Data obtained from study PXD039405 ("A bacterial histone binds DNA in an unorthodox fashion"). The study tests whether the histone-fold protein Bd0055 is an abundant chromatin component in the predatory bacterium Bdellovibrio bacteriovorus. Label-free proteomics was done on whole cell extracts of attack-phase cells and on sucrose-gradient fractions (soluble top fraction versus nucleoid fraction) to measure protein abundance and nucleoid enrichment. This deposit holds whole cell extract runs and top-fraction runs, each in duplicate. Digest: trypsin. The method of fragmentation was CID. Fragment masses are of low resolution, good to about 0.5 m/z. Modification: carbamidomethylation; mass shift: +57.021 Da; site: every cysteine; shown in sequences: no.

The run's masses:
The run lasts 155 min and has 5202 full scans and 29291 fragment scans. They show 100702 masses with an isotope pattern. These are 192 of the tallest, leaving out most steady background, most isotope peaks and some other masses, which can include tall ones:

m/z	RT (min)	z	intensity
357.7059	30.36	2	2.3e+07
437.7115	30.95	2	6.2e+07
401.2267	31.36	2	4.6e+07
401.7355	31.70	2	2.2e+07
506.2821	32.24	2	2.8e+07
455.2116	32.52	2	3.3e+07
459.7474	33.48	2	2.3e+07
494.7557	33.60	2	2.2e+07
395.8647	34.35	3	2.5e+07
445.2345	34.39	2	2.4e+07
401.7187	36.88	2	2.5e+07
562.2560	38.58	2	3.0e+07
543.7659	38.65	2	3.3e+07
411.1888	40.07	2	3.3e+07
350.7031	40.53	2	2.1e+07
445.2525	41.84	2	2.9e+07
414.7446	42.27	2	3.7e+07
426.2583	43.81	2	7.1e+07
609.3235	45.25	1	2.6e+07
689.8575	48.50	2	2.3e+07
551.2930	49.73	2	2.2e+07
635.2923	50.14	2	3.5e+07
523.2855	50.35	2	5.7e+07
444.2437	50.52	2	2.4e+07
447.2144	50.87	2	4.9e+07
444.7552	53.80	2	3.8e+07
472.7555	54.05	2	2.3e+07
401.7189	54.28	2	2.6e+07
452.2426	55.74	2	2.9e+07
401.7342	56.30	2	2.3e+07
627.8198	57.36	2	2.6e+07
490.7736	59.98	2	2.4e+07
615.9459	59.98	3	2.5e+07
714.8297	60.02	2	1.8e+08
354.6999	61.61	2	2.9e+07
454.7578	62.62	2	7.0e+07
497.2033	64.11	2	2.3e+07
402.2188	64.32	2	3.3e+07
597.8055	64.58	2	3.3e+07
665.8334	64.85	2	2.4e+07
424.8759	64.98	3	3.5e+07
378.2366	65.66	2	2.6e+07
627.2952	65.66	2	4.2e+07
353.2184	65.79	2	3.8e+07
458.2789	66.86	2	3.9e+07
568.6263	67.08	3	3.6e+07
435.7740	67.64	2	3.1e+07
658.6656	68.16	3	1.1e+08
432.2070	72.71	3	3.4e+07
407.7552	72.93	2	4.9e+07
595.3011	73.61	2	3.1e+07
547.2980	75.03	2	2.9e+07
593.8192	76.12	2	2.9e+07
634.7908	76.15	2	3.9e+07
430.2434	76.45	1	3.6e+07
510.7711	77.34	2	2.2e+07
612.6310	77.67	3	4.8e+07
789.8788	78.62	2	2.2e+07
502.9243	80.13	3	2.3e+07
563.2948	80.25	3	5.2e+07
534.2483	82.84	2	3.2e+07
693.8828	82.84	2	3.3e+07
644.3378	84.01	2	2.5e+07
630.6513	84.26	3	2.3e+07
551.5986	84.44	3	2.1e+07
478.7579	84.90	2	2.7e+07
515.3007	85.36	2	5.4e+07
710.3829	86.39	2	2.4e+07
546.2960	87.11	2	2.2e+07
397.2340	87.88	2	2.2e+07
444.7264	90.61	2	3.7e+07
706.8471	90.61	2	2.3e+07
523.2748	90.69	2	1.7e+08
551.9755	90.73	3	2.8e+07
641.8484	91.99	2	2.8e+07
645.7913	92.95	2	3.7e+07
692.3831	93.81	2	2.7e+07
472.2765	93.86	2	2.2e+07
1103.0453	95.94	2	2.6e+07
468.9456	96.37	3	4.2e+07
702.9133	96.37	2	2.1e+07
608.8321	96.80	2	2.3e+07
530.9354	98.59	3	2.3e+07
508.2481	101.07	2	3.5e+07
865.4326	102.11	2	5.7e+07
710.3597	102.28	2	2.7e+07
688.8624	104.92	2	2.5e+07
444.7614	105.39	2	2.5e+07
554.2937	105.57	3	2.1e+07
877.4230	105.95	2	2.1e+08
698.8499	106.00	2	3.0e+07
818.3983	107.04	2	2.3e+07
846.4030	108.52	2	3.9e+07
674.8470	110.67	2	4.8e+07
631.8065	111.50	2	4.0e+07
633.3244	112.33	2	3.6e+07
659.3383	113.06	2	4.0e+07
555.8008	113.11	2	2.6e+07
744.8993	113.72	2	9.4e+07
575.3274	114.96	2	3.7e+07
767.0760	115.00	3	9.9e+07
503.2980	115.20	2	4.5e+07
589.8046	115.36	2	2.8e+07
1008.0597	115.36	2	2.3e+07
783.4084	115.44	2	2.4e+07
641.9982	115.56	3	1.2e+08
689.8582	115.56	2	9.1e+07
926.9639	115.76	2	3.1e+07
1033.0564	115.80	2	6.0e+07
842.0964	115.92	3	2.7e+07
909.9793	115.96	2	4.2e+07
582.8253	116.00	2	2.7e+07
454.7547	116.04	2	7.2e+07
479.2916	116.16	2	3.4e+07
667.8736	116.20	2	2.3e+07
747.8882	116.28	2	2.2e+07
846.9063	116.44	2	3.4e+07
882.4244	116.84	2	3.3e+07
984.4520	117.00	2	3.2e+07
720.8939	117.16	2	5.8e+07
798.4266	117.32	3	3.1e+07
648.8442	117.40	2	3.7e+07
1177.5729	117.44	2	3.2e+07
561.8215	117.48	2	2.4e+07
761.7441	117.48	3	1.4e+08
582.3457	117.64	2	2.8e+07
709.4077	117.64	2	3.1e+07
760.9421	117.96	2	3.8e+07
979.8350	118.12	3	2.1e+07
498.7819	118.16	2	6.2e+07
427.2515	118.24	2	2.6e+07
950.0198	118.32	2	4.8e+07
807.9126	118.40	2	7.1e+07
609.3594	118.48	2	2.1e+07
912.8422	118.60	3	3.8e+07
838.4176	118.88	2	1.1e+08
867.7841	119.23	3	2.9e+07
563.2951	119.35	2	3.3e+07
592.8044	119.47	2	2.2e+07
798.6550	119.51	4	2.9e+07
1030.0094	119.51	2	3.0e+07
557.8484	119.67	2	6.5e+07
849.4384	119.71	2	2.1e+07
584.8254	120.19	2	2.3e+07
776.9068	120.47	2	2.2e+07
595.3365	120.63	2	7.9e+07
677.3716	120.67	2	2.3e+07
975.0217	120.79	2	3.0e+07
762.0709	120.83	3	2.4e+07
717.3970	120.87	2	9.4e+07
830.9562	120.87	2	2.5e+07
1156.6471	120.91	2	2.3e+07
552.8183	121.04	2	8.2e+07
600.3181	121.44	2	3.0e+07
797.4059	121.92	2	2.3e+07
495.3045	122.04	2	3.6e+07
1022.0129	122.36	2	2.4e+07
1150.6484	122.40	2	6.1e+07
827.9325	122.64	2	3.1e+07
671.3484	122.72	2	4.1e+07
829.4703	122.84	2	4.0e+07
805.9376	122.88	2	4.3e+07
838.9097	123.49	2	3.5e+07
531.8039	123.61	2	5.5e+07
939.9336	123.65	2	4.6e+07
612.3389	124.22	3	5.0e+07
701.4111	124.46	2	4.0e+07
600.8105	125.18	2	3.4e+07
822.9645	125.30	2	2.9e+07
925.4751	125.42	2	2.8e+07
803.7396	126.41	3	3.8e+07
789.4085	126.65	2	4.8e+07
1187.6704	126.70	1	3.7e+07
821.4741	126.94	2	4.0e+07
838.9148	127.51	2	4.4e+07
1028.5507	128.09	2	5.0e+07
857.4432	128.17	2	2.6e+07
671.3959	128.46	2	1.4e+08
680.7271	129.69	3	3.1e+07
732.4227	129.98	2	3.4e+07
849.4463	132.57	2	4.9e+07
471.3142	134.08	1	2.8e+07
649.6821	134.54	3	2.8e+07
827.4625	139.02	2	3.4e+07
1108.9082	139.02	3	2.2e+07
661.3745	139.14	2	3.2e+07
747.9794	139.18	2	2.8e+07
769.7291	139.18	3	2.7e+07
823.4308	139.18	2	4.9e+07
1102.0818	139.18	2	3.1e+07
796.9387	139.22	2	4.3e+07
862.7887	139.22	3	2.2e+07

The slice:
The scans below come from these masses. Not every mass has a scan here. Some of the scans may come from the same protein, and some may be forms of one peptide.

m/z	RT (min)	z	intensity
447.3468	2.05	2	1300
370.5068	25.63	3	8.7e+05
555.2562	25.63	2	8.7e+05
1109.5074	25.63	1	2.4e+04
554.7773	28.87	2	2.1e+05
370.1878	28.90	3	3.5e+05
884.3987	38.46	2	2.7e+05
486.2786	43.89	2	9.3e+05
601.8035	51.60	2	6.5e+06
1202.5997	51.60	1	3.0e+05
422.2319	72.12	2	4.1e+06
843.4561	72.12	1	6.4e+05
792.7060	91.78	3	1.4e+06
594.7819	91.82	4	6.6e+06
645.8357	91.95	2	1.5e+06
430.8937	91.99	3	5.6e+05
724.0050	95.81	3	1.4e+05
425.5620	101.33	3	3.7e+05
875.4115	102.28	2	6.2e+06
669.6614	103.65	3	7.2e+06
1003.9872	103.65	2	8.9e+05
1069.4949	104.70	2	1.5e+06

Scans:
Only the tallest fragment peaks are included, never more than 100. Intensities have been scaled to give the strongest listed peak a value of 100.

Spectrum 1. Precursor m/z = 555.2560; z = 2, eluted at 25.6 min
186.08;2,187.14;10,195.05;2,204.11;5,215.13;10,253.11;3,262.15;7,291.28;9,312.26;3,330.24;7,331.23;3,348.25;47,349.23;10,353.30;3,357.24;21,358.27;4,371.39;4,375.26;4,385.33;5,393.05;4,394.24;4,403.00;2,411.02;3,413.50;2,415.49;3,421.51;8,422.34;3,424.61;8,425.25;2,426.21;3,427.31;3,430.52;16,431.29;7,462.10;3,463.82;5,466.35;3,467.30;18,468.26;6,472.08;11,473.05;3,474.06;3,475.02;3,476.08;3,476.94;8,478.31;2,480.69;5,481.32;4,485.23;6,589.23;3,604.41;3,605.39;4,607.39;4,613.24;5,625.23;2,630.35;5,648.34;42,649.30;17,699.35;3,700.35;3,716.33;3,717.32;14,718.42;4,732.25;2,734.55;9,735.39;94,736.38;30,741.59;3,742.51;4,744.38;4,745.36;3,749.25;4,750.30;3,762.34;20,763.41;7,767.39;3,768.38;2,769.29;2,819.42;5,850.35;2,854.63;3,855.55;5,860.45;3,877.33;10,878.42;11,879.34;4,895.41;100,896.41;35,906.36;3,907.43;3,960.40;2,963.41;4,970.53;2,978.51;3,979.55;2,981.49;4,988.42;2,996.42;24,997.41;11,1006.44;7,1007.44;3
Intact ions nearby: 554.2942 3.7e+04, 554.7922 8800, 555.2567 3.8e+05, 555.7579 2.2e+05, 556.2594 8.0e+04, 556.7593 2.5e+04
Interpretation: ITCSYHGSGK - very high
Annotation: a2+ or y2-NH3+ 187.14 | y2+ 204.11 | b2+ 215.13 | y3+ 291.28 | y4-H2O+ 330.24 | y4+ 348.25 | b3-H2O+ 357.24 | b3-H2O+ 13C 358.27 | b3+ 375.26 | y5-H2O+ 467.30 | y5+ 485.23 | b5+ 625.23 | y6-H2O+ 630.35 | y6+ 648.34 | y6+ 13C 649.30 | y7-H2O+ 717.32 | y7+ 735.39 | y7+ 13C 736.38 | b6-H2O+ 744.38 | b6+ 762.34 | b6+ 13C 763.41 | b7+ 819.42 | y8-H2O+ 877.33 | y8-NH3+ or a8+ 878.42 | y8+ 895.41 | y8+ 13C 896.41 | b8+ 906.36 | b9+ 963.41 | y9+ 996.42 | y9+ 13C 997.41

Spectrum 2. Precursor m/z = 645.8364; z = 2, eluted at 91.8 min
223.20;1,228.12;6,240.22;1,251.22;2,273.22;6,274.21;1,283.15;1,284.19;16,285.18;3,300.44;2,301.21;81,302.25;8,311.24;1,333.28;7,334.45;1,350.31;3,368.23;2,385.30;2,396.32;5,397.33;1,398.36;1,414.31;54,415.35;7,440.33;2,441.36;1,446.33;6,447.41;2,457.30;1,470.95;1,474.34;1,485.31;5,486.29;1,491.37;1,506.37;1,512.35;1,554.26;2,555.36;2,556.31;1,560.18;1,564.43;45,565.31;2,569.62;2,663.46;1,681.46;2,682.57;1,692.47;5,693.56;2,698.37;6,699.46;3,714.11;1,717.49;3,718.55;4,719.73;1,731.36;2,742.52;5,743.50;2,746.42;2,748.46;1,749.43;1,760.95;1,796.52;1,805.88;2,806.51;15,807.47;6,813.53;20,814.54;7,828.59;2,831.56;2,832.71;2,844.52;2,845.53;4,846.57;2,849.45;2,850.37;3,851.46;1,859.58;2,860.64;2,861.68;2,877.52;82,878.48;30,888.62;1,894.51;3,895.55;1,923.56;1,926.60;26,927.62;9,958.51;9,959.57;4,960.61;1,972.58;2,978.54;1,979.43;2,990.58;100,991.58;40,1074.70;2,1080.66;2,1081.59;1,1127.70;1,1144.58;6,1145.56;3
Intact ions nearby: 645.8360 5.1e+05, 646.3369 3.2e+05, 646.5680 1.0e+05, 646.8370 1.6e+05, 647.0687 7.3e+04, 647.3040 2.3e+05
Interpretation: YHIANVM(ox)LWK - high; else YHIANVM(ox)IWK - very low
Leucine and isoleucine cannot be told apart here.
Annotation for the leading candidate: a2+ 273.22 | b2-NH3+ 284.19 | b2+ 301.21 | y2+ 333.28 | b3-H2O+ 396.32 | b3-H2O+ 13C 397.33 | b3+ 414.31 | b3+ 13C 415.35 | y3+ 446.33 | y3+ 13C 447.41 | b4+ 485.31 | b4+ 13C 486.29 | y9++ 564.43 | y5+ 692.47 | y5+ 13C 693.56 | b6+ 698.37 | b6+ 13C 699.46 | y6+ 806.51 | y6+ 13C 807.47 | b7+ 845.53 | b7+ 13C 846.57 | y7+ 877.52 | y7+ 13C 878.48 | b8+ 958.51 | b8+ 13C 959.57 | y8+ 990.58 | y8+ 13C 991.58 | b9+ 1144.58 | b9+ 13C 1145.56

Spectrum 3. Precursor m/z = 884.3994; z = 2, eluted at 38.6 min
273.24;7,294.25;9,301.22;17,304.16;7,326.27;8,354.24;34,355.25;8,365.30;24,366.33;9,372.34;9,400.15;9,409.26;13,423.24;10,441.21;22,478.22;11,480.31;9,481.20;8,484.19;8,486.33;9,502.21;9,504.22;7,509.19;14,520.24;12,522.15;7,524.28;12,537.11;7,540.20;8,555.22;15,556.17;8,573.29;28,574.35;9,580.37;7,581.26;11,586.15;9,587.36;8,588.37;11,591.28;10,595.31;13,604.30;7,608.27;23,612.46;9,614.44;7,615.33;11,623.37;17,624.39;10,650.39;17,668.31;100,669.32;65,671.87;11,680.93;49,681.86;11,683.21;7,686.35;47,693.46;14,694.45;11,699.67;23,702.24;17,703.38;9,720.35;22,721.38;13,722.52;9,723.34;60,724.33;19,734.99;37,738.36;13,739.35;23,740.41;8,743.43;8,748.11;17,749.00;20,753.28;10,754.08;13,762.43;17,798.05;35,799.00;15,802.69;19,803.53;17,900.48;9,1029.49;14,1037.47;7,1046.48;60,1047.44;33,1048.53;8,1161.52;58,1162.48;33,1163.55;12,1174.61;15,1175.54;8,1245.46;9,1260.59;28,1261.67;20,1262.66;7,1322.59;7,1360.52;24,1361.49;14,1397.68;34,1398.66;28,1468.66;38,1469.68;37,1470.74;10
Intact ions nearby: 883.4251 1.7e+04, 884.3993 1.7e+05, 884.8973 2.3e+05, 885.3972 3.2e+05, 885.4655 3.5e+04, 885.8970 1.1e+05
Interpretation: unknown

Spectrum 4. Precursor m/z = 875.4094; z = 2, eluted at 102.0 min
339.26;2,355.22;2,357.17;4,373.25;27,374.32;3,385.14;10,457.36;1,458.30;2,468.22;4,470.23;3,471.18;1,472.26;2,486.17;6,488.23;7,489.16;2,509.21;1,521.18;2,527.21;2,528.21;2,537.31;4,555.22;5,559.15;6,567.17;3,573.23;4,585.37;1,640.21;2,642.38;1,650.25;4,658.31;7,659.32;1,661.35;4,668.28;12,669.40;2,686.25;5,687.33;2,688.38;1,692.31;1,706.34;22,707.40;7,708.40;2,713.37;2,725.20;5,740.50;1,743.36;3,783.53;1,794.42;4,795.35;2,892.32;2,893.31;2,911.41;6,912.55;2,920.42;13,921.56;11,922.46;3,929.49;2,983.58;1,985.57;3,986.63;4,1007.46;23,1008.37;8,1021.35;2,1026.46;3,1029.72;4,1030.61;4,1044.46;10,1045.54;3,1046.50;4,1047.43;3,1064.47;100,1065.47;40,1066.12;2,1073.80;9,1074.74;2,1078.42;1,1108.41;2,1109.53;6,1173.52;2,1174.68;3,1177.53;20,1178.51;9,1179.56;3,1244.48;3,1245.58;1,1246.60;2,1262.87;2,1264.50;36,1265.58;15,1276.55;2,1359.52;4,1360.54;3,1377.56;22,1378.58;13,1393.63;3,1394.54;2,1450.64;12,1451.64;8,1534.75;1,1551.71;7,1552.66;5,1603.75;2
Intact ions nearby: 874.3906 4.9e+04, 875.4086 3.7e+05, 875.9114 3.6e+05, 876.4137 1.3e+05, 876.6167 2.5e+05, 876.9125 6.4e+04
Interpretation: TPTGESIGSVDFADPEK - very high
Annotation: b4+ 357.17 | y3+ 373.25 | y3+ 13C 374.32 | b5-H2O+ 468.22 | y4-H2O+ 470.23 | b5+ 486.17 | y4+ 488.23 | y4+ 13C 489.16 | b6-H2O+ 555.22 | y5+ 559.15 | b6+ 573.23 | a7+ 658.31 | b7-H2O+ 668.28 | b7-H2O+ 13C 669.40 | b7+ 686.25 | b7+ 13C 687.33 | y6+ 706.34 | y6+ 13C 707.40 | b8+ 743.36 | b10-H2O+ 911.41 | b10-H2O+ 13C 912.55 | y8+ 920.42 | b10+ 929.49 | y9+ 1007.46 | y9+ 13C 1008.37 | b11-H2O+ 1026.46 | b11+ 1044.46 | b11+ 13C 1045.54 | y10-H2O+ 1046.50 | y10+ 1064.47 | y10+ 13C 1065.47 | y11+ 1177.53 | y11+ 13C 1178.51 | b13-H2O+ 1244.48 | b13-H2O+ 13C 1245.58 | y12+ 1264.50 | y12+ 13C 1265.58 | b14-H2O+ 1359.52 | b14-H2O+ 13C 1360.54 | b14+ 1377.56 | b14+ 13C 1378.58 | y13+ 1393.63 | y13+ 13C 1394.54 | y14+ 1450.64 | y14+ 13C 1451.64 | y15+ 1551.71 | y15+ 13C 1552.66

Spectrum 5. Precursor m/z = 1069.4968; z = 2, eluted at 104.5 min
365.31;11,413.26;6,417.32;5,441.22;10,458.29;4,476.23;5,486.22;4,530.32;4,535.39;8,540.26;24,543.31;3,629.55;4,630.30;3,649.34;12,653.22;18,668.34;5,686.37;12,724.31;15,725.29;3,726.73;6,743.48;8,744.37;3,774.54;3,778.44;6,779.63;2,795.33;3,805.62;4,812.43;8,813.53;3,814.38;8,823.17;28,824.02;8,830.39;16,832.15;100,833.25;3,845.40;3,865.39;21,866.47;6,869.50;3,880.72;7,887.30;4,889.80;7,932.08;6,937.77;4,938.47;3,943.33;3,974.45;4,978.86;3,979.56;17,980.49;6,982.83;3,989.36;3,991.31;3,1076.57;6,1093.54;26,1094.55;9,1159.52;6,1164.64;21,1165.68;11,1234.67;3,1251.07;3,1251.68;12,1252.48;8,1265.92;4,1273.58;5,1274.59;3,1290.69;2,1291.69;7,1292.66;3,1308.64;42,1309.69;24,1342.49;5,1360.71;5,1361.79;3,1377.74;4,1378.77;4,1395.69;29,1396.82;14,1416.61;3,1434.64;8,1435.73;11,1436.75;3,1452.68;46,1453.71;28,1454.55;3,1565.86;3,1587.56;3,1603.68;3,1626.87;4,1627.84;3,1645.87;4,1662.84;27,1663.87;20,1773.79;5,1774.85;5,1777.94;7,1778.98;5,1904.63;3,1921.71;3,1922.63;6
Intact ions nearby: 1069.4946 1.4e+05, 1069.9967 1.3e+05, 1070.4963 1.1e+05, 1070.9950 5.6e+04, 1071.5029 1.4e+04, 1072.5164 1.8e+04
Interpretation: TVCDPLGSGSANNSENGLFAK - very high
Annotation: y3+ 365.31 | b4-H2O+ 458.29 | b4+ 476.23 | y5+ 535.39 | y6+ 649.34 | b6-H2O+ 668.34 | b6+ 686.37 | b7+ 743.48 | b7+ 13C 744.37 | y7+ 778.44 | y7+ 13C 779.63 | b8-H2O+ 812.43 | b8-H2O+ 13C 813.53 | y17-H2O++ 823.17 | b8+ 830.39 | y17++ 832.15 | y8+ 865.39 | y8+ 13C 866.47 | b9-H2O+ 869.50 | b10+ 974.45 | y9+ 979.56 | y9+ 13C 980.49 | y10-NH3+ 1076.57 | y10+ 1093.54 | y10+ 13C 1094.55 | b12+ 1159.52 | y11+ 1164.64 | y11+ 13C 1165.68 | y12-NH3+ 1234.67 | y12+ 1251.68 | y12+ 13C 1252.48 | b13+ 1273.58 | b13+ 13C 1274.59 | y13-H2O+ 1290.69 | y13-NH3+ 1291.69 | y13-NH3+ 13C 1292.66 | y13+ 1308.64 | y13+ 13C 1309.69 | b14+ 1360.71 | b14+ 13C 1361.79 | y14-H2O+ 1377.74 | y14+ 1395.69 | y14+ 13C 1396.82 | y15-H2O+ 1434.64 | y15-NH3+ 1435.73 | y15-NH3+ 13C 1436.75 | y15+ 1452.68 | y15+ 13C 1453.71 | y16+ 1565.86 | b16+ 1603.68 | y17-NH3+ 1645.87 | y17+ 1662.84 | y17+ 13C 1663.87 | b18+ 1773.79 | b18+ 13C 1774.85 | y18+ 1777.94 | y18+ 13C 1778.98

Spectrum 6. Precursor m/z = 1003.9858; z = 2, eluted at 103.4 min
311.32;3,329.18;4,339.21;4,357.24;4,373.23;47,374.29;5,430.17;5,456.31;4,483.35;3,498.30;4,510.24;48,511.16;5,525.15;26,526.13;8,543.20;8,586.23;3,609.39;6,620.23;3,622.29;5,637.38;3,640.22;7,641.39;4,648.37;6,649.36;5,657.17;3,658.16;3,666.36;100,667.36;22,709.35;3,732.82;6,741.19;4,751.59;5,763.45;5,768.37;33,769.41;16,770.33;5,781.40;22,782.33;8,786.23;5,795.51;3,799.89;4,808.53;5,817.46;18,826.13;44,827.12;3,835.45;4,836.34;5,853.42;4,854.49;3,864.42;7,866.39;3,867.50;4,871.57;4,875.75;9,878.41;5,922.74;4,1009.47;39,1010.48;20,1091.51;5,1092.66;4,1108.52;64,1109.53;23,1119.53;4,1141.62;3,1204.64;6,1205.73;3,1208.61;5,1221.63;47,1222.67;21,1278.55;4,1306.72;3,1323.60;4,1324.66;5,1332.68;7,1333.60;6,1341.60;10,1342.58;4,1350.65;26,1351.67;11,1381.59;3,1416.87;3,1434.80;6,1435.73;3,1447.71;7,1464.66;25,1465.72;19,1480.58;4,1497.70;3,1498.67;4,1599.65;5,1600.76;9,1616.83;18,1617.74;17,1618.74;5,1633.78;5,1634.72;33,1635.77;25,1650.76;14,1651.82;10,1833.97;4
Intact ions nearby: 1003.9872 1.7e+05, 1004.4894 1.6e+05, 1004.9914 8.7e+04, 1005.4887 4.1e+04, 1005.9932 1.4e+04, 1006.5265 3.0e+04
Interpretation: EAGVWNELVNNDGVHPTR - very high
Annotation: a4+ 329.18 | b4-H2O+ 339.21 | b4+ 357.24 | y3+ 373.23 | y3+ 13C 374.29 | y4+ 510.24 | y4+ 13C 511.16 | b5-H2O+ 525.15 | b5-H2O+ 13C 526.13 | b5+ 543.20 | y5+ 609.39 | b6-NH3+ 640.22 | b6-NH3+ 13C 641.39 | y6-H2O+ 648.37 | b6+ 657.17 | y6+ 666.36 | y6+ 13C 667.36 | y13++ 732.82 | y7-H2O+ 763.45 | b7-H2O+ 768.37 | b7-H2O+ 13C 769.41 | y7+ 781.40 | y7+ 13C 782.33 | b7+ 786.23 | y14++ 826.13 | y15++ 875.75 | y8-NH3+ 878.41 | y9+ 1009.47 | y9+ 13C 1010.48 | y10-NH3+ 1091.51 | y10-NH3+ 13C 1092.66 | y10+ 1108.52 | y10+ 13C 1109.53 | y11-NH3+ 1204.64 | y11-NH3+ 13C 1205.73 | b11-H2O+ 1208.61 | y11+ 1221.63 | y11+ 13C 1222.67 | b12-H2O+ 1323.60 | y12-H2O+ 1332.68 | b12+ 1341.60 | b12+ 13C 1342.58 | y12+ 1350.65 | y12+ 13C 1351.67 | b13-NH3+ 1381.59 | y13-NH3+ 1447.71 | y13+ 1464.66 | y13+ 13C 1465.72 | b14-NH3+ 1480.58 | b14+ 1497.70 | b15-H2O+ 1616.83 | y14-NH3+ 1633.78 | b15+ 1634.72 | b15+ 13C 1635.77 | y14+ 1650.76 | y14+ 13C 1651.82

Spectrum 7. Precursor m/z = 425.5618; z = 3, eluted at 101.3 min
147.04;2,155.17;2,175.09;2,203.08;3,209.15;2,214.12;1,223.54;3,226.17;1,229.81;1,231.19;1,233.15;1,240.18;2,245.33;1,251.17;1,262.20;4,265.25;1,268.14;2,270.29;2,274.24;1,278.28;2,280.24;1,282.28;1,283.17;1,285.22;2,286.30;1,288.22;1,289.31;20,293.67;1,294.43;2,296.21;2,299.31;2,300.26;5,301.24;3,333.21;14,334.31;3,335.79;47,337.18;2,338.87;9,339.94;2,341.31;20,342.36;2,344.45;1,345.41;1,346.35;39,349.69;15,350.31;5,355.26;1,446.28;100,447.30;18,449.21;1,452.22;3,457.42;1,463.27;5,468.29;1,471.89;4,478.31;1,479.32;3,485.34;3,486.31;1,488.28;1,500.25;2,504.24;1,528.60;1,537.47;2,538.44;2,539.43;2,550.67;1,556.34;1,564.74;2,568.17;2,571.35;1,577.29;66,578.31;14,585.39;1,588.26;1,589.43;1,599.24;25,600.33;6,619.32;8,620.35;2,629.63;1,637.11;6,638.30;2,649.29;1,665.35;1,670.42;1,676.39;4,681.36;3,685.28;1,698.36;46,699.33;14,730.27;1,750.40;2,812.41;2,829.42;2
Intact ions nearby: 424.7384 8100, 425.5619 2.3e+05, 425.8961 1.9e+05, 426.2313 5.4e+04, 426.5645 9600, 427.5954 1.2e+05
Relative to scan 2, the neutral mass is about 15.99 Da lighter. The peaks in common include that scan's b4+, b6+, y2+ and y3+. Shifted by that mass: that scan's y5+ to 676.39.
Interpretation: YHIANVMLWK - high; else YHIANVMIWK - very low
Leucine and isoleucine cannot be told apart here.
Annotation for the leading candidate: y1+ 147.04 | y4++ 289.31 | b5++ 300.26 | y2+ 333.21 | y5++ 338.87 | b6++ 349.69 | y3+ 446.28 | y3+ 13C 447.30 | b8++ 471.89 | b4+ 485.34 | b4+ 13C 486.31 | b9++ 564.74 | y4+ 577.29 | y4+ 13C 578.31 | b5+ 599.24 | b5+ 13C 600.33 | y5+ 676.39 | b6-NH3+ 681.36 | b6+ 698.36 | b6+ 13C 699.33 | b7-NH3+ 812.41

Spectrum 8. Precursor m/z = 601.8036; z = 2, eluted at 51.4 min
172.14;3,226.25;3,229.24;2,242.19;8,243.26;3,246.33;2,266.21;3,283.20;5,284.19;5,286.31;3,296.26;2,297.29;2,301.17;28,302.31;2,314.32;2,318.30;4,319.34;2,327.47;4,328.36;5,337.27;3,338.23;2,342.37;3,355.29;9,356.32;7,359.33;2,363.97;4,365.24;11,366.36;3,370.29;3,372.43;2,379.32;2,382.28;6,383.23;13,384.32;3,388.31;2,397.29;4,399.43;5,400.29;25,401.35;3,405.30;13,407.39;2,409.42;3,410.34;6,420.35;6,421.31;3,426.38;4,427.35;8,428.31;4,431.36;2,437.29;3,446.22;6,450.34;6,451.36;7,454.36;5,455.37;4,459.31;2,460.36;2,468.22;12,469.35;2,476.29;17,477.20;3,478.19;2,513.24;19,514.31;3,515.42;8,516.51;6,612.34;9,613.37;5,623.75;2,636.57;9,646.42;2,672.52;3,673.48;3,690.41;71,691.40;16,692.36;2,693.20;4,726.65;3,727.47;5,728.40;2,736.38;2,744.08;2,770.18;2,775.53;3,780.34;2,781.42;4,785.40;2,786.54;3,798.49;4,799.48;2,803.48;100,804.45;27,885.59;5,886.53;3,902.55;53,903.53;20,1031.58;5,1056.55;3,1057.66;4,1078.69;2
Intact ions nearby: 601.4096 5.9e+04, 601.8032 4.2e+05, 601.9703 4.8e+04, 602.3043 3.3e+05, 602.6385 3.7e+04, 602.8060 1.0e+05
Interpretation: NGEVLVDASGNK - very high
Annotation: b2+ 172.14 | b3-H2O+ 283.20 | b3-NH3+ 284.19 | b3+ 301.17 | y3+ 318.30 | b4-H2O+ 382.28 | b4-NH3+ 383.23 | b4-NH3+ 13C 384.32 | b4+ 400.29 | b4+ 13C 401.35 | y4+ 405.30 | y5-NH3+ 459.31 | y5+ 476.29 | y5+ 13C 477.20 | b5+ 513.24 | b5+ 13C 514.31 | b6+ 612.34 | y7+ 690.41 | y7+ 13C 691.40 | b7+ 727.47 | b7+ 13C 728.40 | b8-NH3+ 781.42 | b8+ 798.49 | b8+ 13C 799.48 | y8+ 803.48 | y8+ 13C 804.45 | y9+ 902.55 | y9+ 13C 903.53 | y10+ 1031.58 | b11+ 1056.55

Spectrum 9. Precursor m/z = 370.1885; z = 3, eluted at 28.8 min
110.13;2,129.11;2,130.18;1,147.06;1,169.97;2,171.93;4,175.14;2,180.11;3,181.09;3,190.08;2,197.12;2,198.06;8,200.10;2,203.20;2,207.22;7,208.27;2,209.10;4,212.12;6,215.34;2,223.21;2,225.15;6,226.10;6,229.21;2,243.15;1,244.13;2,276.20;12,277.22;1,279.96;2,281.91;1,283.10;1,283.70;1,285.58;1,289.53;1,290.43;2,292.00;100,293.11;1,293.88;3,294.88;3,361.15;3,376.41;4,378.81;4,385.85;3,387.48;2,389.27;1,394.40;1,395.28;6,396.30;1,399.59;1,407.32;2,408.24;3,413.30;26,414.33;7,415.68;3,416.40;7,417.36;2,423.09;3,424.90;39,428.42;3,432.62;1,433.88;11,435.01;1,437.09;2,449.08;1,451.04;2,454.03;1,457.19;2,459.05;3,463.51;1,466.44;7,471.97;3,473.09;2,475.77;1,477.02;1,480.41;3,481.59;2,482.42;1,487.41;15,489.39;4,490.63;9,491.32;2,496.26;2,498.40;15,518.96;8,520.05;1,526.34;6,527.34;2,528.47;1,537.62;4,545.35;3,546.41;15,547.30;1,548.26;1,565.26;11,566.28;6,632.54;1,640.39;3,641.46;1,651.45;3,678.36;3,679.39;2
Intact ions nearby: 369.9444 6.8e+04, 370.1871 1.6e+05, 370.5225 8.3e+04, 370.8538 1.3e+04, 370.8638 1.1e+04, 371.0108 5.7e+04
Interpretation: QNEPNIHTR - very high
Annotation: imm. H 110.13 | b2-H2O+ 225.15 | y2+ 276.20 | b5++ 292.00 | y3-H2O+ 395.28 | y3-H2O+ 13C 396.30 | y3+ 413.30 | y3+ 13C 414.33 | y7-H2O++ 424.90 | y7++ 433.88 | y8++ 490.63 | y4+ 526.34 | y4+ 13C 527.34 | b5-H2O+ 565.26 | y5+ 640.39 | y5+ 13C 641.46

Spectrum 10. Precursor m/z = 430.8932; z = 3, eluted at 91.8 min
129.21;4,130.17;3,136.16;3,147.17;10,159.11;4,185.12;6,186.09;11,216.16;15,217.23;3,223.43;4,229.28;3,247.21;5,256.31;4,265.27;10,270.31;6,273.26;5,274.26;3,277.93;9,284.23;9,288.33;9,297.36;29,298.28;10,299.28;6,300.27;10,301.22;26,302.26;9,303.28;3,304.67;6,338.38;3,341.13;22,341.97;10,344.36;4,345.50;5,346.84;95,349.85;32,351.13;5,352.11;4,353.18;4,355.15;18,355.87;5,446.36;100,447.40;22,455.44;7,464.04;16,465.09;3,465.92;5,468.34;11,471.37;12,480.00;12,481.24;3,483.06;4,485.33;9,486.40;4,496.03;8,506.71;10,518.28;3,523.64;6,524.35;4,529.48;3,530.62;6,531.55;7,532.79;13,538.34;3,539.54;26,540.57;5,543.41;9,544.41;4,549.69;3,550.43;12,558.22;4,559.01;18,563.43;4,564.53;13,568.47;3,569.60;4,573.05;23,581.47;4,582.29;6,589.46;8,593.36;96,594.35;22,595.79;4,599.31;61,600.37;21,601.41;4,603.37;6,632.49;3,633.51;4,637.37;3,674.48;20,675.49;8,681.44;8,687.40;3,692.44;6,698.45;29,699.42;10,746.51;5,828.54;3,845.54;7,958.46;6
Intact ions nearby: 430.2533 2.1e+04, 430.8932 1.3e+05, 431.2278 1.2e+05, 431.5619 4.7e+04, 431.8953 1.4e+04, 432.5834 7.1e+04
Same neutral mass as scan 2, at another charge and at about the same time. Shared peaks include that scan's b2+, b4+, b6+, b7+, b8+, y3+, y5+ and y9++.
Interpretation: YHIANVM(ox)LWK - high; else YHIANVM(ox)IWK - very low
Leucine and isoleucine cannot be told apart here.
Annotation for the leading candidate: y1-H2O+ 129.21 | y1+ 147.17 | imm. W 159.11 | y4++ 297.36 | b5++ 300.27 | b2+ 301.22 | y5++ 346.84 | b6++ 349.85 | y3+ 446.36 | y3+ 13C 447.40 | b8++ 480.00 | b4+ 485.33 | b4+ 13C 486.40 | y8++ 496.03 | y9++ 564.53 | b9++ 573.05 | y4+ 593.36 | y4+ 13C 594.35 | b5+ 599.31 | b5+ 13C 600.37 | y5+ 692.44 | b6+ 698.45 | b6+ 13C 699.42 | b7+ 845.54 | b8+ 958.46

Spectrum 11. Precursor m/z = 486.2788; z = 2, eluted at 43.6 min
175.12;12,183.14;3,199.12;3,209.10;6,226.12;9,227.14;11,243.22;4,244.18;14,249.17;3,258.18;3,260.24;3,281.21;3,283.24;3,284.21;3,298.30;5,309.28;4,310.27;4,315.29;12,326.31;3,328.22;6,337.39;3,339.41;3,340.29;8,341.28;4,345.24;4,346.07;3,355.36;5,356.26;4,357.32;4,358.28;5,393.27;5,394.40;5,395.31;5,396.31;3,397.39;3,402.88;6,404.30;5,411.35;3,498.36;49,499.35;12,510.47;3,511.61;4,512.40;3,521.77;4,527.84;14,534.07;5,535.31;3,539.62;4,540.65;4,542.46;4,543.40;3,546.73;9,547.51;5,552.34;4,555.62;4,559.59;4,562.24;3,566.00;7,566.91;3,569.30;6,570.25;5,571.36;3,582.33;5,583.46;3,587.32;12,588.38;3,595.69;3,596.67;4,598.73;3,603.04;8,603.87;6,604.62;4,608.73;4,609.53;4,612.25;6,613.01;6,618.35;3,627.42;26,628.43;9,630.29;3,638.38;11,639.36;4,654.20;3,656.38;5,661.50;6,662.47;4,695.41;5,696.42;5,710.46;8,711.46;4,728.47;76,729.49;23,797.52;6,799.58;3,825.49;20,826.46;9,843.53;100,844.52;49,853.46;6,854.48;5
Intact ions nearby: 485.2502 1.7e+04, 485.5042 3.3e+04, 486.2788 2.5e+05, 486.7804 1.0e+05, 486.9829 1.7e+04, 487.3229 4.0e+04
Interpretation: KDTELPIR - very high
Annotation: y1+ 175.12 | b2-H2O+ 226.12 | b2-NH3+ 227.14 | b2+ 244.18 | b3-NH3+ 328.22 | b3+ 345.24 | y4+ 498.36 | y4+ 13C 499.35 | b5-H2O+ 569.30 | b5+ 587.32 | b5+ 13C 588.38 | y5+ 627.42 | y5+ 13C 628.43 | y6-H2O+ 710.46 | y6+ 728.47 | y6+ 13C 729.49 | b7+ 797.52 | y7-H2O+ 825.49 | y7+ 843.53 | y7+ 13C 844.52

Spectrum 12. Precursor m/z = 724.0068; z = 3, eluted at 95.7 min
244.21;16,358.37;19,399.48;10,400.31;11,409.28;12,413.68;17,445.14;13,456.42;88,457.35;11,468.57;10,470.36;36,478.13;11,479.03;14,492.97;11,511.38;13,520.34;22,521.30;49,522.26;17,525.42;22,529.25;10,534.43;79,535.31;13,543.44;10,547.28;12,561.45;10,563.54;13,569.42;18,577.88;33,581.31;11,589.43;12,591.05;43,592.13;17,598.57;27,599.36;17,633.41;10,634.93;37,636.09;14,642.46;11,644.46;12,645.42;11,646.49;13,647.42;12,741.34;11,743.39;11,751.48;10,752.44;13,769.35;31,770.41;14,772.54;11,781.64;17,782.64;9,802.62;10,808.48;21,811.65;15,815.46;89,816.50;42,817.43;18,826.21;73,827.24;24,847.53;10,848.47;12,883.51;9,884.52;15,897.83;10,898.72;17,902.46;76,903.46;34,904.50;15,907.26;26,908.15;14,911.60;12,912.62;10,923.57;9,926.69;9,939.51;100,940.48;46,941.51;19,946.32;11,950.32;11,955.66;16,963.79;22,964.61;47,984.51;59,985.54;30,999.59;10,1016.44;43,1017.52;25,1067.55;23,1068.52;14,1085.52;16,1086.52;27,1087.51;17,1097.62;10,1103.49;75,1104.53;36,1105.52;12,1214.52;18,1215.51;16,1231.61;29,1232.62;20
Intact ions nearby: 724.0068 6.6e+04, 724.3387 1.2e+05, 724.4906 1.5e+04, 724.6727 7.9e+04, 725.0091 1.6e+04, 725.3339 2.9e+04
Interpretation: PSSHSLCGIQSNSFFYNPK - very high
Annotation: y2+ 244.21 | y3+ 358.37 | b4+ 409.28 | b8++ 413.68 | b9++ 470.36 | y4+ 521.30 | y4+ 13C 522.26 | b10++ 534.43 | b11++ 577.88 | a6+ 581.31 | b12++ 634.93 | a7+ 741.34 | b7+ 769.35 | b7+ 13C 770.41 | y13++ 781.64 | y6+ 815.46 | y6+ 13C 816.50 | y7+ 902.46 | y7+ 13C 903.46 | b9+ 939.51 | b9+ 13C 940.48 | y8+ 1016.44 | y8+ 13C 1017.52 | b10+ 1067.55 | b10+ 13C 1068.52 | y9+ 1103.49 | y9+ 13C 1104.53 | y10+ 1231.61 | y10+ 13C 1232.62

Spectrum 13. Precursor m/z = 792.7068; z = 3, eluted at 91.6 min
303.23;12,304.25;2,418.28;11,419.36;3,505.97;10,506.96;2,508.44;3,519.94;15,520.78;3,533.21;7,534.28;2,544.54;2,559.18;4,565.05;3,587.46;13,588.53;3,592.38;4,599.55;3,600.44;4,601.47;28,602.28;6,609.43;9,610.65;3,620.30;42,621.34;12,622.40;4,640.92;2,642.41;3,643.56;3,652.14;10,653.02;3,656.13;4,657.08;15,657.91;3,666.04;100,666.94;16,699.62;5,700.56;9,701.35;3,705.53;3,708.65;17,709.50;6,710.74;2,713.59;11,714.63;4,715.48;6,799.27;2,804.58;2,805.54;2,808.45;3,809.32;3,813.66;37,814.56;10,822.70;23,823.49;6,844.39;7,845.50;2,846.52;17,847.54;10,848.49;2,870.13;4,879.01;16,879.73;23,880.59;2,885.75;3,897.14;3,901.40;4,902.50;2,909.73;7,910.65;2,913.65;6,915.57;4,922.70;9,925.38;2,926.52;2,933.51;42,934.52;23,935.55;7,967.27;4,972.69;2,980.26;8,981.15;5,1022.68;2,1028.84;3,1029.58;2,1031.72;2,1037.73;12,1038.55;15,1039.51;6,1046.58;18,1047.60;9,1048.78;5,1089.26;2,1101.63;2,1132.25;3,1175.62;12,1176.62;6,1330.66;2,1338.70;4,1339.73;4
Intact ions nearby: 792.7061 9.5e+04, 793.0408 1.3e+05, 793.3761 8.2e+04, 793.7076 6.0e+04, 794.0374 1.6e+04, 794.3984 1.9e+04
Interpretation: LSDQDREGHYEISLLSDDGAR - very high
Annotation: y3+ 303.23 | y4+ 418.28 | y4+ 13C 419.36 | b9++ 519.94 | y5+ 533.21 | y5+ 13C 534.28 | b10++ 601.47 | y6+ 620.30 | y6+ 13C 621.34 | b11++ 666.04 | b12-H2O++ 713.59 | b14-H2O++ 813.66 | b14++ or y15-H2O++ 822.70 | b7+ 844.39 | b7+ 13C 845.50 | y8+ 846.52 | y8+ 13C 847.54 | b15++ 879.01 | b8+ 901.40 | b8+ 13C 902.50 | b16++ 922.70 | y9+ 933.51 | y9+ 13C 934.52 | b17++ 980.26 | b18++ 1037.73 | b9+ 1038.55 | b9+ 13C 1039.51 | y10+ 1046.58 | y10+ 13C 1047.60 | b20++ 1101.63 | y20++ 1132.25 | y11+ 1175.62 | y11+ 13C 1176.62 | b11+ 1330.66 | y12+ 1338.70 | y12+ 13C 1339.73

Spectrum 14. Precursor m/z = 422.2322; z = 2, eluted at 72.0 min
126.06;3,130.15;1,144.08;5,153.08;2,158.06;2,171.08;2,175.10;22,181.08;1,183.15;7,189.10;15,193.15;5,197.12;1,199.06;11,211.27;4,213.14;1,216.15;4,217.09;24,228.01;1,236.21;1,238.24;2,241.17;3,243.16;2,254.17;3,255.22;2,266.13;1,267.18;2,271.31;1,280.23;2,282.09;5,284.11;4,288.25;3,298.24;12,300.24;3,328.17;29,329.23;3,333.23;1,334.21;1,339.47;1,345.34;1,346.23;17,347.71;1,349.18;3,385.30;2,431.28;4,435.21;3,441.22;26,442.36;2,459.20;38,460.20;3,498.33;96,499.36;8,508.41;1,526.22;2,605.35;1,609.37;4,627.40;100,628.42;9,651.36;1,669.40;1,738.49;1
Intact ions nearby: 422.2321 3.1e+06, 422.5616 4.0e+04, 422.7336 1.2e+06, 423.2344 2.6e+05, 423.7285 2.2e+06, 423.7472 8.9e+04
Compared with scan 11, this peptide measures about 128.09 Da lighter. Recurring here: scan 11's y1+, y4+ and y5+. Shifted by that mass: that scan's b3+ to 217.09 (b2+ here), b5+ to 459.20 (b4+ here).
Interpretation: DTELPIR - very high
Annotation: y1+ 175.10 | a2+ 189.10 | b2-H2O+ 199.06 | b2+ 217.09 | y2+ 288.25 | b3-H2O+ 328.17 | b3+ 346.23 | a4+ 431.28 | b4-H2O+ 441.22 | b4-H2O+ 13C 442.36 | b4+ 459.20 | b4+ 13C 460.20 | y4+ 498.33 | y4+ 13C 499.36 | y5-H2O+ 609.37 | y5+ 627.40 | y5+ 13C 628.42

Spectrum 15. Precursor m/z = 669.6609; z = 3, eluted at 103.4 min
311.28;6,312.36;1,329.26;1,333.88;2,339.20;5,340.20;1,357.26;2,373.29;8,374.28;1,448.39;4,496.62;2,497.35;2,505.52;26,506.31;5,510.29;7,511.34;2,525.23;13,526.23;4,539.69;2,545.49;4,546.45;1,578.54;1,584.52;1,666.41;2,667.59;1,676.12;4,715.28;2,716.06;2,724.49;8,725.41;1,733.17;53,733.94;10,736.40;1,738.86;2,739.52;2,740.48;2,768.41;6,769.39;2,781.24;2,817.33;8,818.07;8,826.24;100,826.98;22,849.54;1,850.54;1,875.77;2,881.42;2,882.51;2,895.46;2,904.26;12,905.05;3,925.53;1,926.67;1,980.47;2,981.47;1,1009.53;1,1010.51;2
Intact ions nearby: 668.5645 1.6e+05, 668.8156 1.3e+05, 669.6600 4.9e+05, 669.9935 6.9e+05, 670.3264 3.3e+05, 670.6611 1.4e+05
The same neutral mass as scan 6, in a different charge state and at about the same time. Recurring here: that scan's y3+, y4+, y13++, y14++ and y15++.
Interpretation: EAGVWNELVNNDGVHPTR - very high
Annotation: y6++ 333.88 | b4-H2O+ 339.20 | y3+ 373.29 | y3+ 13C 374.28 | y8++ 448.39 | y9++ 505.52 | y4+ 510.29 | y4+ 13C 511.34 | b5-H2O+ 525.23 | b5-H2O+ 13C 526.23 | y12++ 676.12 | y13++ 733.17 | b7-H2O+ 768.41 | b15++ 818.07 | y14++ 826.24 | y15++ 875.77 | b8-H2O+ 881.42 | y16++ 904.26 | b9-H2O+ 980.47 | b9-H2O+ 13C 981.47

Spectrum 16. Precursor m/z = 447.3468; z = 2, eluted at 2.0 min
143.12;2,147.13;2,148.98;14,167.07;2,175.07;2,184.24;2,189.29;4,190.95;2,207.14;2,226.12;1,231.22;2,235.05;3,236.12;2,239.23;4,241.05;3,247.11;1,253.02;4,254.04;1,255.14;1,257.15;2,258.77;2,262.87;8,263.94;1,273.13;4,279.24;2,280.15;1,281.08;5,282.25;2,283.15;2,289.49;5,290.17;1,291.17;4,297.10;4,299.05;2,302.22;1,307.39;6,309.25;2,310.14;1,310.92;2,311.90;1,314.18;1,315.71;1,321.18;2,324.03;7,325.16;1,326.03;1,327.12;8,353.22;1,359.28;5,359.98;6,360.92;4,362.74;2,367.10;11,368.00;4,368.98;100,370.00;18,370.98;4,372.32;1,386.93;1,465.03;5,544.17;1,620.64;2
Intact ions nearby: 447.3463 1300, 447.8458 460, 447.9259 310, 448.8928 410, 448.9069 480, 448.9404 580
Interpretation: unidentified

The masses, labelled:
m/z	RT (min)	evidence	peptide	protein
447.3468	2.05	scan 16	unknown	-
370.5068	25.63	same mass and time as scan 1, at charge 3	ITCSYHGSGK	PA14 domain-containing protein (Q6MIH4)
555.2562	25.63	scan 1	ITCSYHGSGK	PA14 domain-containing protein (Q6MIH4)
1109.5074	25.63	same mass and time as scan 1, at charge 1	ITCSYHGSGK	PA14 domain-containing protein (Q6MIH4)
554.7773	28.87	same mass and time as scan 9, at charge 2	QNEPNIHTR	PA14 domain-containing protein (Q6MIH4)
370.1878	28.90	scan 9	QNEPNIHTR	PA14 domain-containing protein (Q6MIH4)
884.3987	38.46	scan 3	unknown	-
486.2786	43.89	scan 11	KDTELPIR	PA14 domain-containing protein (Q6MIH4)
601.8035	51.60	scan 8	NGEVLVDASGNK	PA14 domain-containing protein (Q6MIH4)
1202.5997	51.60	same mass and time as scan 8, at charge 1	NGEVLVDASGNK	PA14 domain-containing protein (Q6MIH4)
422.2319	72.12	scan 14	DTELPIR	PA14 domain-containing protein (Q6MIH4)
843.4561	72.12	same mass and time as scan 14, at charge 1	DTELPIR	PA14 domain-containing protein (Q6MIH4)
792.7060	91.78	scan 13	LSDQDREGHYEISLLSDDGAR	PA14 domain-containing protein (Q6MIH4)
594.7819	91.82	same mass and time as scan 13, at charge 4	LSDQDREGHYEISLLSDDGAR	PA14 domain-containing protein (Q6MIH4)
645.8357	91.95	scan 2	YHIANVM(ox)LWK	PA14 domain-containing protein (Q6MIH4)
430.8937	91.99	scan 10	YHIANVM(ox)LWK	PA14 domain-containing protein (Q6MIH4)
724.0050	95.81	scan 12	PSSHSLCGIQSNSFFYNPK	PA14 domain-containing protein (Q6MIH4)
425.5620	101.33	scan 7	YHIANVMLWK	PA14 domain-containing protein (Q6MIH4)
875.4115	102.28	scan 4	TPTGESIGSVDFADPEK	PA14 domain-containing protein (Q6MIH4)
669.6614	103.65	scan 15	EAGVWNELVNNDGVHPTR	PA14 domain-containing protein (Q6MIH4)
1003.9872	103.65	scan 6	EAGVWNELVNNDGVHPTR	PA14 domain-containing protein (Q6MIH4)
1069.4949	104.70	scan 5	TVCDPLGSGSANNSENGLFAK	PA14 domain-containing protein (Q6MIH4)

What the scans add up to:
- Scans 1, 2, 4, 5, 6, 7, 8, 9, 10, 11, 12, 13, 14 and 15: 11 peptides of PA14 domain-containing protein (Bd3184, Q6MIH4). These scans cover residues 21-29, 35-82, 131-142, 157-177, 182-199, 211-218, 227-236 and 247-265 of its 392 residues.